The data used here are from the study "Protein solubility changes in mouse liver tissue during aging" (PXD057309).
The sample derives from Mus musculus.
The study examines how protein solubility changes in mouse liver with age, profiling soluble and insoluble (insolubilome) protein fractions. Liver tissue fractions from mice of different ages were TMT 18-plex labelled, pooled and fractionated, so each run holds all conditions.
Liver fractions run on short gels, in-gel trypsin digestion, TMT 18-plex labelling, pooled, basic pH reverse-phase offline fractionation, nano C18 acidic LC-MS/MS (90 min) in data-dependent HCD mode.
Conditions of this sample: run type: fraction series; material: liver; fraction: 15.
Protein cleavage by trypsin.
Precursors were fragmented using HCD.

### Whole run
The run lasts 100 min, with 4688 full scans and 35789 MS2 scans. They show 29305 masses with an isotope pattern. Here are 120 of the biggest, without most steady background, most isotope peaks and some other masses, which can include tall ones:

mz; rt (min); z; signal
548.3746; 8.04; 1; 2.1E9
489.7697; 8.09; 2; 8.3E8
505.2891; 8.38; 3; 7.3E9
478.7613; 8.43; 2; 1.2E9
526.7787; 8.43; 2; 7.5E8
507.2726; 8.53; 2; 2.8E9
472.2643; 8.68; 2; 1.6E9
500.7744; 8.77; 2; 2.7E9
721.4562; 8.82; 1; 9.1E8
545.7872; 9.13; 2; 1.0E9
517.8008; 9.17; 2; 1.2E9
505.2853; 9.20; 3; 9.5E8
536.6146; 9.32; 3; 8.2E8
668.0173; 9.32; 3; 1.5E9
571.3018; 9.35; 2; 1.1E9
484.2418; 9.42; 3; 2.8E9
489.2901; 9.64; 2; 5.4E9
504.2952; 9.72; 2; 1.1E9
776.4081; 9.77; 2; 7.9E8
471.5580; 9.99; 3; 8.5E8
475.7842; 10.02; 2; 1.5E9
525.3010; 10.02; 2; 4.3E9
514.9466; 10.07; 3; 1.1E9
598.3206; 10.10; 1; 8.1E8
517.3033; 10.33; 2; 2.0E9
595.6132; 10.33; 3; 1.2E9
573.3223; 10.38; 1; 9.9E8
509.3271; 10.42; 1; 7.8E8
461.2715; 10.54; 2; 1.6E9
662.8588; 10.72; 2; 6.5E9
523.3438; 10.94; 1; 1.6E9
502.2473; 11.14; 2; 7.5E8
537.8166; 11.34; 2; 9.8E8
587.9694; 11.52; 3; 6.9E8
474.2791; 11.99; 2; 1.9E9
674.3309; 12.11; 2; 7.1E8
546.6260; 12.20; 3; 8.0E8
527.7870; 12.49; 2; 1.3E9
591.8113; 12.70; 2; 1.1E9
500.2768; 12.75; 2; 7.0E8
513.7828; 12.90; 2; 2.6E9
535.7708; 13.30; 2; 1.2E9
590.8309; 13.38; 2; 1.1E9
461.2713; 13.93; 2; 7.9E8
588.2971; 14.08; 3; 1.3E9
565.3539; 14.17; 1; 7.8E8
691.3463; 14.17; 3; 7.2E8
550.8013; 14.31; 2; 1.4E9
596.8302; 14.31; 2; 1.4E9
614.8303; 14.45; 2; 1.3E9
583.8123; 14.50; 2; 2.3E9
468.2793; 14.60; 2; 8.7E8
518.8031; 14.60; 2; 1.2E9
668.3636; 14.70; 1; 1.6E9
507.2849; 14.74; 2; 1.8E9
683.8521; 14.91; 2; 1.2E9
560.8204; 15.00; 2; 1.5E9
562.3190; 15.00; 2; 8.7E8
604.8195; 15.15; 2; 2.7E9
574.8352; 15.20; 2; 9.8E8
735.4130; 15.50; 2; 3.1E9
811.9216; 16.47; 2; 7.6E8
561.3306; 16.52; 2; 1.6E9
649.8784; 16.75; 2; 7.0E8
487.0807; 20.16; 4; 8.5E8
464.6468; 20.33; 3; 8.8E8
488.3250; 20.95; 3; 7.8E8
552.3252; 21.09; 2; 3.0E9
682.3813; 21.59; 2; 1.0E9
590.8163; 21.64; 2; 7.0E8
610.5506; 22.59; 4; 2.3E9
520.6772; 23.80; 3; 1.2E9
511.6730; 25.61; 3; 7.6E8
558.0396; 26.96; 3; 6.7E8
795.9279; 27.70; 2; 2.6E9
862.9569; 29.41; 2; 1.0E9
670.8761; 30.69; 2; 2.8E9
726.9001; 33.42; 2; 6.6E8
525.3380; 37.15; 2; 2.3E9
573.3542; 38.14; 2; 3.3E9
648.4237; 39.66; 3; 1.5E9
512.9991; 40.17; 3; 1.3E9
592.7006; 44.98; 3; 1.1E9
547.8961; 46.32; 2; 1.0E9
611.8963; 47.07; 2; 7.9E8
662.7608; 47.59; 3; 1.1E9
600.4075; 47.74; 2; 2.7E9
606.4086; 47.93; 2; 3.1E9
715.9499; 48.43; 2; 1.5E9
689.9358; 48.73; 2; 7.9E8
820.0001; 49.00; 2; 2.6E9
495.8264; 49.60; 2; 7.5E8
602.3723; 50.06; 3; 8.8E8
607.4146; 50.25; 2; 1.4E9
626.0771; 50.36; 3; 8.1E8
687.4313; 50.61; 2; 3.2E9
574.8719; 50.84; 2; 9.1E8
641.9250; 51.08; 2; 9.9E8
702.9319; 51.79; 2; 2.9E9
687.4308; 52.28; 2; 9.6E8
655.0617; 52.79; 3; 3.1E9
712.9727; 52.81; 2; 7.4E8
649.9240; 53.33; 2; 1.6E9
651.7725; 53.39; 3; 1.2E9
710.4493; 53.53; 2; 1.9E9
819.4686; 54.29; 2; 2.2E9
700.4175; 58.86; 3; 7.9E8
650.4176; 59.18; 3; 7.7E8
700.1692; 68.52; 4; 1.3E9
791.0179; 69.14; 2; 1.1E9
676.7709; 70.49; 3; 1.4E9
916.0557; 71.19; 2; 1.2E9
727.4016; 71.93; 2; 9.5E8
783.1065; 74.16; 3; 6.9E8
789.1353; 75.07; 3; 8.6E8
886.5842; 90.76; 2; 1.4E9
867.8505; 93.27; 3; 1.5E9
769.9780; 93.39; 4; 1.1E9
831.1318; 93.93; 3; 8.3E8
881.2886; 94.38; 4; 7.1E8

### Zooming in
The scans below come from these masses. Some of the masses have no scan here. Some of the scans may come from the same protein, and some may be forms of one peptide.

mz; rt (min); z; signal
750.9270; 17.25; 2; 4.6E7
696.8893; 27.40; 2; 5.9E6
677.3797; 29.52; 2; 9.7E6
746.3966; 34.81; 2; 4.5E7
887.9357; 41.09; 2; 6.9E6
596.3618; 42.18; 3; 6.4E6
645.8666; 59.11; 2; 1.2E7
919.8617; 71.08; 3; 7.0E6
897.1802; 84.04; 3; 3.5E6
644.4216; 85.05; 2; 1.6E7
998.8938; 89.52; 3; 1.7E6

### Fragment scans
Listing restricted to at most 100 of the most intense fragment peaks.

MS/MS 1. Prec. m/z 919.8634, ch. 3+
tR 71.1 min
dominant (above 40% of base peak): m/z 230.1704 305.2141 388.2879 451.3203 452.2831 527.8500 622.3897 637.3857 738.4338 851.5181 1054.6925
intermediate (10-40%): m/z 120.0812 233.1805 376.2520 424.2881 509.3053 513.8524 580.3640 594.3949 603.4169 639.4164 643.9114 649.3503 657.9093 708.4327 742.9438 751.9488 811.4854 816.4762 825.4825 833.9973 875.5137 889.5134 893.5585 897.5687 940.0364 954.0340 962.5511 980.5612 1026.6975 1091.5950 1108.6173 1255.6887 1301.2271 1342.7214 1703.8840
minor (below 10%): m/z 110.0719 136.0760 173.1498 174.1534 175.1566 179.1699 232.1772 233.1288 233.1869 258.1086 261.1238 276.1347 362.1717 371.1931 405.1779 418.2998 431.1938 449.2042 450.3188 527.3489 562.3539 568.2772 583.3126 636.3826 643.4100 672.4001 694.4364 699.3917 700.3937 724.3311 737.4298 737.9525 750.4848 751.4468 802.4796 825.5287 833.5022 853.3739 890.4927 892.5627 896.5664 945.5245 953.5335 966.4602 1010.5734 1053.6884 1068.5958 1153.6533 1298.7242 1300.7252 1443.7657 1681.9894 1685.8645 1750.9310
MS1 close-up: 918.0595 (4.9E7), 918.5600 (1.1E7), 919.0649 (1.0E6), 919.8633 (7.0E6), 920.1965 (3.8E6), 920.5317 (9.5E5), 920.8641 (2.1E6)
Call: [TMTpro]-FGLK[TMTpro]PYTSFQELTGEK[TMTpro] 99%
From: Prostaglandin G/H synthase 1 (Ptgs1, P22437)
Peak assignments:
y4	738.4338
y3	637.3857
y1	451.3203
cleaved tag	305.2141
b4^2+	527.8500
b3	622.3897
b4	1054.6925
y5	851.5181
b1	452.2831
b11^2+	954.0340
b10^2+	889.5134
b2	509.3053
a3	594.3949
y6	980.5612
a1	424.2881
y12	1703.8840
y2	580.3640
b8^2+	751.9488
b6^2+	657.9093
b7^2+	708.4327
b9^2+	825.4825
y7	1108.6173
internal GLK[TMTpro]	603.4169
b9-18^2+	816.4762
a4	1026.6975
b8-18^2+	742.9438
y8	1255.6887
y7-17	1091.5950
Imm-F	120.0812
y6-18	962.5511
y9	1342.7214
internal PYT	362.1717
internal QE	258.1086
internal FQ	276.1347
internal PY-28	233.1288
internal PY	261.1238
y10	1443.7657
internal PYTSFQ	724.3311
Imm-Y	136.0760
y15^2+	1153.6533
y5-18	833.5022
internal FQE	405.1779
b12^2+	1010.5734
y13^2+	1068.5958
b11-17^2+	945.5245
y2-18	562.3539
internal QEL	371.1931
y12-18	1685.8645
internal PYTS	449.2042

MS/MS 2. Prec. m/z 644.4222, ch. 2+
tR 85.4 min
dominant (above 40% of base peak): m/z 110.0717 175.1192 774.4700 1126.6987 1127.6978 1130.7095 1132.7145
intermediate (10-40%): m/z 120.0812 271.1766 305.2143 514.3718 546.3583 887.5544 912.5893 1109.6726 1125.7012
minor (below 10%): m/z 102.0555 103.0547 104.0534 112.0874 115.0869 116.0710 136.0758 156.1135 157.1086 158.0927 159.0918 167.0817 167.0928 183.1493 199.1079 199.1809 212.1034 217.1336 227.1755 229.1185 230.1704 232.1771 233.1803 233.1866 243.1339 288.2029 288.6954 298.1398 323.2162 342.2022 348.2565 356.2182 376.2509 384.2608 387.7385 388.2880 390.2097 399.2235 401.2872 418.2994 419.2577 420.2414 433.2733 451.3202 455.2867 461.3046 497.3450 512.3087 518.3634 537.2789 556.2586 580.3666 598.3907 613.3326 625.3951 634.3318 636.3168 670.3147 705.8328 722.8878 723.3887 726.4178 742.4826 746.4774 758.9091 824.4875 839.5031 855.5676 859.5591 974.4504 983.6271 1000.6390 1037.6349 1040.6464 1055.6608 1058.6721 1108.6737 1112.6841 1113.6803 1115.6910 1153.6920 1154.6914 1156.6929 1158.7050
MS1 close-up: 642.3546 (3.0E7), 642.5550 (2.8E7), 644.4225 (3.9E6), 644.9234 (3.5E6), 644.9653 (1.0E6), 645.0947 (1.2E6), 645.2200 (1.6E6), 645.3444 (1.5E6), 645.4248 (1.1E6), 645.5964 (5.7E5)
Call: [TMTpro]-AGLVELLLR 99%
From: Beta-2-syntrophin (Sntb2, Q61235)
Peak assignments:
y1	175.1192
b5	774.4700
y4	514.3718
b6	887.5544
b3	546.3583
y8	912.5893
cleaved tag	305.2143
y2-17	271.1766
y1-17	158.0927
b1	376.2509
y3	401.2872
b7	1000.6390
y2	288.2029
Imm-R-17	112.0874
Imm-E	102.0555
a1	348.2565
internal GLVE	399.2235
b2	433.2733
internal LVE	342.2022
y6	742.4826
a3	518.3634
y3-17	384.2608
y7	855.5676
y4-17	497.3450
a5	746.4774
a6	859.5591
internal LVEL	455.2867
internal ELL	356.2182
y1-18	157.1086

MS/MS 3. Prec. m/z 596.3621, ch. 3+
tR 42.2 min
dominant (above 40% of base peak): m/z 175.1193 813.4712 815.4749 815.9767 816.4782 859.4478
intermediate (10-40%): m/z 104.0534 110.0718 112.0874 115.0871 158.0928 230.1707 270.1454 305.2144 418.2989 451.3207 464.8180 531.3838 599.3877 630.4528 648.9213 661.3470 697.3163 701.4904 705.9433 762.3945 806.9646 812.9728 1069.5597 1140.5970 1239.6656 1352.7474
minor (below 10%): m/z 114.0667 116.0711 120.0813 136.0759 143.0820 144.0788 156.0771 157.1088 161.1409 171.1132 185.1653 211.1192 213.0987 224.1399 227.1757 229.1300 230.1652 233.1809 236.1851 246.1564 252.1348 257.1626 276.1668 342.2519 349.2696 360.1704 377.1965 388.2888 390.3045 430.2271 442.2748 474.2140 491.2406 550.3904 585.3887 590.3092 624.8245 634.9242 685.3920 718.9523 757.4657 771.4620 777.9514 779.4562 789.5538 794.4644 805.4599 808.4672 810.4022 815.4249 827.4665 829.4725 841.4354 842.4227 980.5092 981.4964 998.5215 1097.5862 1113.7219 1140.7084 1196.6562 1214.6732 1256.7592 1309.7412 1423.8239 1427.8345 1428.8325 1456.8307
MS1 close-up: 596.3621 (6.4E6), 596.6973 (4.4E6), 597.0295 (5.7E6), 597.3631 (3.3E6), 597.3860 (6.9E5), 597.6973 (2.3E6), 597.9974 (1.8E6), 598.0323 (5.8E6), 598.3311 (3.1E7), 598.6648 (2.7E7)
Call: [TMTpro]-LLVAARPTAVNMAR 99%
From: Methylthioribose-1-phosphate isomerase (Mri1, Q9CQT1)
Peak assignments:
y8	859.4478
y1	175.1193
y11-17	1140.5970
b2	531.3838
b11^2+	705.9433
b1	418.2989
y12-17	1239.6656
b3	630.4528
cleaved tag	305.2144
y13-17	1352.7474
y10-17	1069.5597
y1-17	158.0928
internal AA-28	115.0871
b4	701.4904
Imm-R-17	112.0874
Imm-M	104.0534
b9^2+	599.3877
b10^2+	648.9213
y6	661.3470
b6^2+	464.8180
internal PTA	270.1454
y7	762.3945
y4-17	474.2140
y13^2+	685.3920
y9-17	998.5215
y8-18	841.4354
y8-17	842.4227
internal PTA-18	252.1348
b12^2+	771.4620
y4	491.2406
y5	590.3092
a1	390.3045
y2-17	229.1300
y3-17	360.1704
y2	246.1564
internal VA	171.1132
y3	377.1965
y1-18	157.1088
internal AA	143.0820
y8^2+	430.2271

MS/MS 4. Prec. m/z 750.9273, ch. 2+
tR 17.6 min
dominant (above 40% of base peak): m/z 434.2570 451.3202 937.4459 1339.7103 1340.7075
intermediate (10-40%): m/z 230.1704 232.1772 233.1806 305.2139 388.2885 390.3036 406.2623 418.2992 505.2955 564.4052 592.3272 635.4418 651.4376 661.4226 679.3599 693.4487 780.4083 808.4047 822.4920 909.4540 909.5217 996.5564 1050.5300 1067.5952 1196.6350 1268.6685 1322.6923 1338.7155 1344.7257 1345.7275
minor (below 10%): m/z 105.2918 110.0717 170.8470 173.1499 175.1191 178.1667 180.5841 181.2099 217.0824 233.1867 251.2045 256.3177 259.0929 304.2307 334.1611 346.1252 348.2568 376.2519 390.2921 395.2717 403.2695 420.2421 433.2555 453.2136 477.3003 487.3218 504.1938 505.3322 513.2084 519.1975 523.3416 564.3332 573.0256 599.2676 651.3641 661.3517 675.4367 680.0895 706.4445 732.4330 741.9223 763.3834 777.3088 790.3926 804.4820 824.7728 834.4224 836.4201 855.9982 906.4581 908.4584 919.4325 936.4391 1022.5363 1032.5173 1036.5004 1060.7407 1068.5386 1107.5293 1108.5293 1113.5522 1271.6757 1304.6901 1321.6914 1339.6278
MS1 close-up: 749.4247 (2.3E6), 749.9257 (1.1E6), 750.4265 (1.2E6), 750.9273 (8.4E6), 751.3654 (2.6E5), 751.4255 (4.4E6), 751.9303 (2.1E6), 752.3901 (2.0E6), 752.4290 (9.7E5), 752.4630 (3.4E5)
Call: [TMTpro]-EASSEELK[TMTpro] 99%
From: DnaJ homolog subfamily C member 11 (Dnajc11, Q5U458)
Peak assignments:
b6	937.4459
y1	451.3202
b1	434.2570
b7	1050.5300
y2	564.4052
b2	505.2955
cleaved tag	305.2139
b5	808.4047
y3	693.4487
y7	1067.5952
b3	592.3272
y6	996.5564
b4	679.3599
a1	406.2623
y5	909.5217
a5	780.4083
a6	909.4540
y4	822.4920
b5-18	790.3926
precursor-18^2+	741.9223
a4	651.3641
a7	1022.5363
a2	477.3003
b4-18	661.3517
y3-18	675.4367
b6-18	919.4325
internal EE	259.0929
y4-18	804.4820
b7-18	1032.5173
internal SEE	346.1252
internal SE	217.0824
a3	564.3332

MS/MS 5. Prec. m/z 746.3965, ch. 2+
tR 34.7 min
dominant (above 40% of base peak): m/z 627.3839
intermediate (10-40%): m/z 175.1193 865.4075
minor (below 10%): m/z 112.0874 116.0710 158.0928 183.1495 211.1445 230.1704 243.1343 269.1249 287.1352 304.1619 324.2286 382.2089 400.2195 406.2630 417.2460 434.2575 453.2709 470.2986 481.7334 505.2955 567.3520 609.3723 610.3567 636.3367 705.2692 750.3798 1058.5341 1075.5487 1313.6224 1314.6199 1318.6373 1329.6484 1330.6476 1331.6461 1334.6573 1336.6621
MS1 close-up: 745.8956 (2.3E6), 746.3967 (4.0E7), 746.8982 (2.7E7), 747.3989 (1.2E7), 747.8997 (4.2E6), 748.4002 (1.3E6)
Call: [TMTpro]-EAMNDPLLER 99%
From: ATP-dependent RNA helicase DHX15 (Dhx15, O35286)
Peak assignments:
y5	627.3839
b5	865.4075
y1	175.1193
internal PL	211.1445
b1	434.2575
y5-17	610.3567
b2	505.2955
b3	636.3367
internal PL-28	183.1495
y3-17	400.2195
internal PLL	324.2286
y9	1058.5341
b4	750.3798
internal PLLE	453.2709
internal LE	243.1343
y3	417.2460
y5-18	609.3723
y2-17	287.1352
y2	304.1619
y1-17	158.0928
b7	1075.5487
a1	406.2630
Imm-R-17	112.0874

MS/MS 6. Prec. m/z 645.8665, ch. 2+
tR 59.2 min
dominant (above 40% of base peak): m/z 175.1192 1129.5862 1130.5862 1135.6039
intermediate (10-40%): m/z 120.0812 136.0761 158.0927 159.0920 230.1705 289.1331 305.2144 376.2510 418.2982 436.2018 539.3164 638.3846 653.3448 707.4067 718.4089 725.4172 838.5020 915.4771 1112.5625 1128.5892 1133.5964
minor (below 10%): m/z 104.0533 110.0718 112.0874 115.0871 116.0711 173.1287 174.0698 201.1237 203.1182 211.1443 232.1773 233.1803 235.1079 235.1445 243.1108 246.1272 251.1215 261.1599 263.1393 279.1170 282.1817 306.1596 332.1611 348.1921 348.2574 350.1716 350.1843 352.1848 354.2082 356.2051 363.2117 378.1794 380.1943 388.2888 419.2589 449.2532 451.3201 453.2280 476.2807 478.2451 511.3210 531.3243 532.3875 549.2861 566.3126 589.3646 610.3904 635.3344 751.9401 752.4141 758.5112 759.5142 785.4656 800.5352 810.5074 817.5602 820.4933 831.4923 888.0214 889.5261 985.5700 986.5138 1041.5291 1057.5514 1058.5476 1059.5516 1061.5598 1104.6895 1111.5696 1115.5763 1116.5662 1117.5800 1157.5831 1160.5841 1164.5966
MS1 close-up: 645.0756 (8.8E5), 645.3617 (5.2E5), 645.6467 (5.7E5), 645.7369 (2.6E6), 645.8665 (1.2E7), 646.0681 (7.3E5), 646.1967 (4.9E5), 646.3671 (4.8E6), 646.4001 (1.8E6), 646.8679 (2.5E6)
Call: [TMTpro]-AYVSLFMR 99%
From: Chromodomain-helicase-DNA-binding protein 4 (Chd4, Q6PDQ2) (or a close relative)
Peak assignments:
y1	175.1192
b4	725.4172
Imm-F	120.0812
b4-18	707.4067
b2	539.3164
b1	376.2510
b3	638.3846
y1-17	158.0927
y3-17	436.2018
y2-17	289.1331
b5	838.5020
y7	915.4771
cleaved tag	305.2144
y5	653.3448
Imm-Y	136.0761
Imm-R-17	112.0874
internal YVS-18	332.1611
b5-18	820.4933
internal YVS	350.1716
y3	453.2280
internal SLF	348.1921
y2	306.1596
y4	566.3126
a1	348.2574
Imm-M	104.0533
b6	985.5700
y6	752.4141
a5	810.5074
a3	610.3904
y4-17	549.2861
y5-18	635.3344
a2	511.3210

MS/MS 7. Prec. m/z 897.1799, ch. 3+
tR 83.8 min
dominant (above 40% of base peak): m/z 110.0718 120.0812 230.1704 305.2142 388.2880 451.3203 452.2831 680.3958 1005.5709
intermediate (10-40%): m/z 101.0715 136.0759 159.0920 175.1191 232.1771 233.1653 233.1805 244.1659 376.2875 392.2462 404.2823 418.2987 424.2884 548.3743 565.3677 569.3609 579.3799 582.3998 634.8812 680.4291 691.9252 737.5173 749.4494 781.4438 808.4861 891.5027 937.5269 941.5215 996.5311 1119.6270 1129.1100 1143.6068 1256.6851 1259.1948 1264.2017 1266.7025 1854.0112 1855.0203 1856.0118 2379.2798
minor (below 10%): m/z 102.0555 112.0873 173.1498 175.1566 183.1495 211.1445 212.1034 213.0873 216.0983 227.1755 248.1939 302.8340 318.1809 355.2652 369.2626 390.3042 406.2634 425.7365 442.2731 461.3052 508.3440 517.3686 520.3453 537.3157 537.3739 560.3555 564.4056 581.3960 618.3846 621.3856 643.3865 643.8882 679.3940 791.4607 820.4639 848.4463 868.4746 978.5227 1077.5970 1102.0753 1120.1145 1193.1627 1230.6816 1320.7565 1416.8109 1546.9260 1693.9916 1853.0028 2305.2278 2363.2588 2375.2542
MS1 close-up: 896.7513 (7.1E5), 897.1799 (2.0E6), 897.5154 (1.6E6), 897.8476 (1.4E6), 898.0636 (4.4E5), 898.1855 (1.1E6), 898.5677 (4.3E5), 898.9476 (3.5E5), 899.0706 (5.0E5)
Call: [TMTpro]-FIDTSQFILNRLEQTQK[TMTpro] 99%
From: Mitochondrial import inner membrane translocase subunit Tim8 A (Timm8a1, Q9WVA2) (or a close relative)
Peak assignments:
y1	451.3203
cleaved tag	305.2142
b1	452.2831
b3	680.3958
Imm-F	120.0812
b2	565.3677
a1	424.2884
y3	680.4291
b6	996.5311
y2	579.3799
b7	1143.6068
b8	1256.6851
y16^2+	1119.6270
Imm-Q	101.0715
b4	781.4438
y4	808.4861
precursor-17^3+	891.5027
y5	937.5269
b13^2+	941.5215
a2	537.3739
b16^2+	1120.1145
b5	868.4746
y4-17	791.4607
y8	1320.7565
y9-17	1416.8109
Imm-R-17	112.0873
b6-18	978.5227
Imm-E	102.0555
y10	1546.9260
y11	1693.9916
b11^2+	820.4639

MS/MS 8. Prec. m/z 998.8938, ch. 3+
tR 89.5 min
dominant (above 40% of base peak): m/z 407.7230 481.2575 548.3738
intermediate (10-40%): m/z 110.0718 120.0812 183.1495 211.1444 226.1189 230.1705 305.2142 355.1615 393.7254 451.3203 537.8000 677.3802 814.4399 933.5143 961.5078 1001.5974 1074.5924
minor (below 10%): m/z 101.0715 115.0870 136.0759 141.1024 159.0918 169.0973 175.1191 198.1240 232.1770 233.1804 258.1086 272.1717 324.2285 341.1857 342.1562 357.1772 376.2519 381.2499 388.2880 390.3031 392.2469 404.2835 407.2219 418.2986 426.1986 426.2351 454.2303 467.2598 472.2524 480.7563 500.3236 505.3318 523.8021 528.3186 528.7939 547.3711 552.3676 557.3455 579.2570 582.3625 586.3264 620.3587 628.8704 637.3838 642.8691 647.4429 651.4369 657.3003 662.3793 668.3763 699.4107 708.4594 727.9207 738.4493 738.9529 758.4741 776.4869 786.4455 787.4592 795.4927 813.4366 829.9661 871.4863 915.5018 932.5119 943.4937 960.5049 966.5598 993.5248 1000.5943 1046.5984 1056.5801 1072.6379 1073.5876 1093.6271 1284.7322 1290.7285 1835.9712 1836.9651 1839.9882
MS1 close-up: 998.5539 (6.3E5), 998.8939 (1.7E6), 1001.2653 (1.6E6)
Call: [TMTpro]-LSDGHFIPILGFGTYAPQEVPK[TMTpro] 99%
From: Estradiol 17 beta-dehydrogenase 5 (Akr1c6, P70694)
Peak assignments:
y2	548.3738
b5^2+	407.7230
b6^2+	481.2575
b6	961.5078
b7	1074.5924
b5	814.4399
b7^2+	537.8000
y1	451.3203
Imm-H	110.0718
y6	1001.5974
internal PQE	355.1615
b4	677.3802
cleaved tag	305.2142
Imm-F	120.0812
internal IP-28	183.1495
internal PQ	226.1189
a6	933.5143
internal IP	211.1444
y3	647.4429
b3	620.3587
b1	418.2986
b9^2+	642.8691
internal PQEV	454.2303
Imm-Y	136.0759
a7	1046.5984
b8^2+	586.3264
y4	776.4869
a5	786.4455
b11^2+	727.9207
b14-18^2+	871.4863
y3^2+	324.2285
b6-18^2+	472.2524
a1	390.3031
internal PILG	381.2499
b2	505.3318
Imm-Q	101.0715
y7	1072.6379
internal APQE	426.1986
b9	1284.7322
y4-18	758.4741
internal QEV	357.1772
internal PILGF	528.3186
b7-18^2+	528.7939
internal QE	258.1086
internal PQ-28	198.1240
b10^2+	699.4107
internal AP	169.0973
internal GHF	342.1562
internal AP-28	141.1024
b7-18	1056.5801
b6-18	943.4937
b13^2+	829.9661

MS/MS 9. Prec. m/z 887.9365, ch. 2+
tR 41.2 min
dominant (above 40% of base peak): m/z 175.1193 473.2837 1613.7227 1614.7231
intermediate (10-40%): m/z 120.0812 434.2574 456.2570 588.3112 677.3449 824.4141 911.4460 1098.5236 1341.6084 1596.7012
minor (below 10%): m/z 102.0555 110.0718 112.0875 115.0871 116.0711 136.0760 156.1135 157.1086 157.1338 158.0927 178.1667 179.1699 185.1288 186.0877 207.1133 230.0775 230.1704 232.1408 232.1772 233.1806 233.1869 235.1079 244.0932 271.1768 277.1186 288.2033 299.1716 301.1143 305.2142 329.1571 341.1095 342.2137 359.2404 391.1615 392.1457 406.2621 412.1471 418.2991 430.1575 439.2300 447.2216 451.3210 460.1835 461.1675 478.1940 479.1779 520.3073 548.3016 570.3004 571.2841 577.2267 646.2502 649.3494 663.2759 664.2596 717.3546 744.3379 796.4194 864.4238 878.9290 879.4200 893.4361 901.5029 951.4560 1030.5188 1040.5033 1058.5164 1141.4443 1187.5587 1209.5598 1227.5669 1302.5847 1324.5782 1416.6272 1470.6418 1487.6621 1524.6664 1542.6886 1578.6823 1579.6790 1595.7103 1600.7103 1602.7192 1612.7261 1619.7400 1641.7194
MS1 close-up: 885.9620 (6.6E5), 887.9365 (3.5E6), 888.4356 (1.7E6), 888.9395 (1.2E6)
Call: [TMTpro]-ENEFSFEDNAIR 99%
From: Chromodomain-helicase-DNA-binding protein 4 (Chd4, Q6PDQ2) (or a close relative)
Peak assignments:
y4	473.2837
y1	175.1193
y9	1098.5236
y5	588.3112
b3	677.3449
y11	1341.6084
Imm-F	120.0812
y4-17	456.2570
b5	911.4460
b4	824.4141
b1	434.2574
y1-17	158.0927
y8	951.4560
y2-17	271.1768
b8	1302.5847
y3	359.2404
b5-18	893.4361
a3	649.3494
cleaved tag	305.2142
y10	1227.5669
y2	288.2033
y7	864.4238
b2	548.3016
internal NA	186.0877
a1	406.2621
internal DNA	301.1143
a4	796.4194
internal NE	244.0932
b7	1187.5587
y5-17	571.2841
internal NAI	299.1716
y11-17	1324.5782
Imm-R-17	112.0875
b10-17	1470.6418
b6	1058.5164
internal EF	277.1186
y6	717.3546
internal FED	392.1457
b9	1416.6272
precursor-17^2+	879.4200
y10-18	1209.5598
internal FS	235.1079
internal AI-28	157.1338
precursor-18^2+	878.9290
internal EDNA	430.1575
internal FS-28	207.1133
internal NEF	391.1615
Imm-E	102.0555
b6-18	1040.5033
b10	1487.6621
y1-18	157.1086
internal DN	230.0775
y5-18	570.3004
a2	520.3073
internal AI	185.1288
internal NEFS	478.1940
a6	1030.5188
internal SFED	479.1779
y3-17	342.2137

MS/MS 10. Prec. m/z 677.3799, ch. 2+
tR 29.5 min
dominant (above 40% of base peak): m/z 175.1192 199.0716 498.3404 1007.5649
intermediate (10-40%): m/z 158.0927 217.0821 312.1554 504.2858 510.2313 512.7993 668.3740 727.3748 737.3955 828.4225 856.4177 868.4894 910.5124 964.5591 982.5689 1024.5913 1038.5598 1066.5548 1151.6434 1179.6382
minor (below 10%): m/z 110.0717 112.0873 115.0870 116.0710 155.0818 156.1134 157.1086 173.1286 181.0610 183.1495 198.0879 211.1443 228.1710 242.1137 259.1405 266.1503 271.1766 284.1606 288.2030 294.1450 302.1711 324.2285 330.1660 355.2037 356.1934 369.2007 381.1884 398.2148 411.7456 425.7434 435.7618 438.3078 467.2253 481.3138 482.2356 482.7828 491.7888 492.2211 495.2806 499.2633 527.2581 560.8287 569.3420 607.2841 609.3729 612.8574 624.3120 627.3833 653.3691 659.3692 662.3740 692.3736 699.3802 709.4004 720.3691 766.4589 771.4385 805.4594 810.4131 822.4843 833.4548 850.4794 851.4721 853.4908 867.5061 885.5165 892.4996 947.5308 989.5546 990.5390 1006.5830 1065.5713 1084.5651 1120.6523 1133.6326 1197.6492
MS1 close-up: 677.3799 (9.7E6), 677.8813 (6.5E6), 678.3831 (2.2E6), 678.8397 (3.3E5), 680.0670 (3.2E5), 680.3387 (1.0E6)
Call: [Acetyl]-SSLPGSREPLLR 99%
From: N-acyl-aromatic-L-amino acid amidohydrolase (carboxylate-forming) (Acy3, Q91XE4)
Peak assignments:
y9-17	1007.5649
y1	175.1192
y4	498.3404
b2-18	199.0716
y9-17^2+	504.2858
a11	1151.6434
y8-17	910.5124
y9^2+	512.7993
a8	828.4225
precursor-18^2+	668.3740
a10	1038.5598
b8	856.4177
y1-17	158.0927
b11	1179.6382
y9	1024.5913
b2	217.0821
b3-18	312.1554
b10	1066.5548
b7	727.3748
y5	627.3833
a3	302.1711
y2-17	271.1766
internal PGSRE	527.2581
Imm-R-17	112.0873
y4-17	481.3138
internal LP	211.1443
internal PGSR	398.2148
b3	330.1660
y2	288.2030
y7-17	853.4908
internal PG	155.0818
y10^2+	569.3420
y11^2+	612.8574
y5-18	609.3729
internal PGS	242.1137
y1-18	157.1086
internal LP-28	183.1495
a7	699.3802
y6-17	766.4589
internal PLL	324.2285
y9-18	1006.5830
y10-17^2+	560.8287
internal PGSREP	624.3120
y10-17	1120.6523
y7^2+	435.7618

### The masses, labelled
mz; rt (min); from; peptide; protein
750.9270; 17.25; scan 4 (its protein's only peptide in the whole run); [TMTpro]-EASSEELK[TMTpro]; Dnajc11 (rests on one peptide)
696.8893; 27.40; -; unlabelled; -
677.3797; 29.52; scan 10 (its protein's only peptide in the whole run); [Acetyl]-SSLPGSREPLLR; Acy3 (rests on one peptide)
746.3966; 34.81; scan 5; [TMTpro]-EAMNDPLLER; Dhx15
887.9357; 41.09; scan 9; [TMTpro]-ENEFSFEDNAIR; Chd4 (or a close relative)
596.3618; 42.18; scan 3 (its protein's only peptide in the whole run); [TMTpro]-LLVAARPTAVNMAR; Mri1 (rests on one peptide)
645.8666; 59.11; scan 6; [TMTpro]-AYVSLFMR; Chd4 (or a close relative)
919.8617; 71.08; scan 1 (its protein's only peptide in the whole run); [TMTpro]-FGLK[TMTpro]PYTSFQELTGEK[TMTpro]; Ptgs1 (rests on one peptide)
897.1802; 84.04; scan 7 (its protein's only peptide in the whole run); [TMTpro]-FIDTSQFILNRLEQTQK[TMTpro]; Timm8a1 (or a close relative) (rests on one peptide)
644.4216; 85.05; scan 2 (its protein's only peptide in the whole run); [TMTpro]-AGLVELLLR; Sntb2 (rests on one peptide)
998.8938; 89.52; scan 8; [TMTpro]-LSDGHFIPILGFGTYAPQEVPK[TMTpro]; Akr1c6

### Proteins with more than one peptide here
- Scans 6 and 9: 2 peptides of Chromodomain-helicase-DNA-binding protein 4 (Chd4, Q6PDQ2). These scans cover residues 811-822 and 1451-1458 of its 1915 residues. Each could also come from a close relative.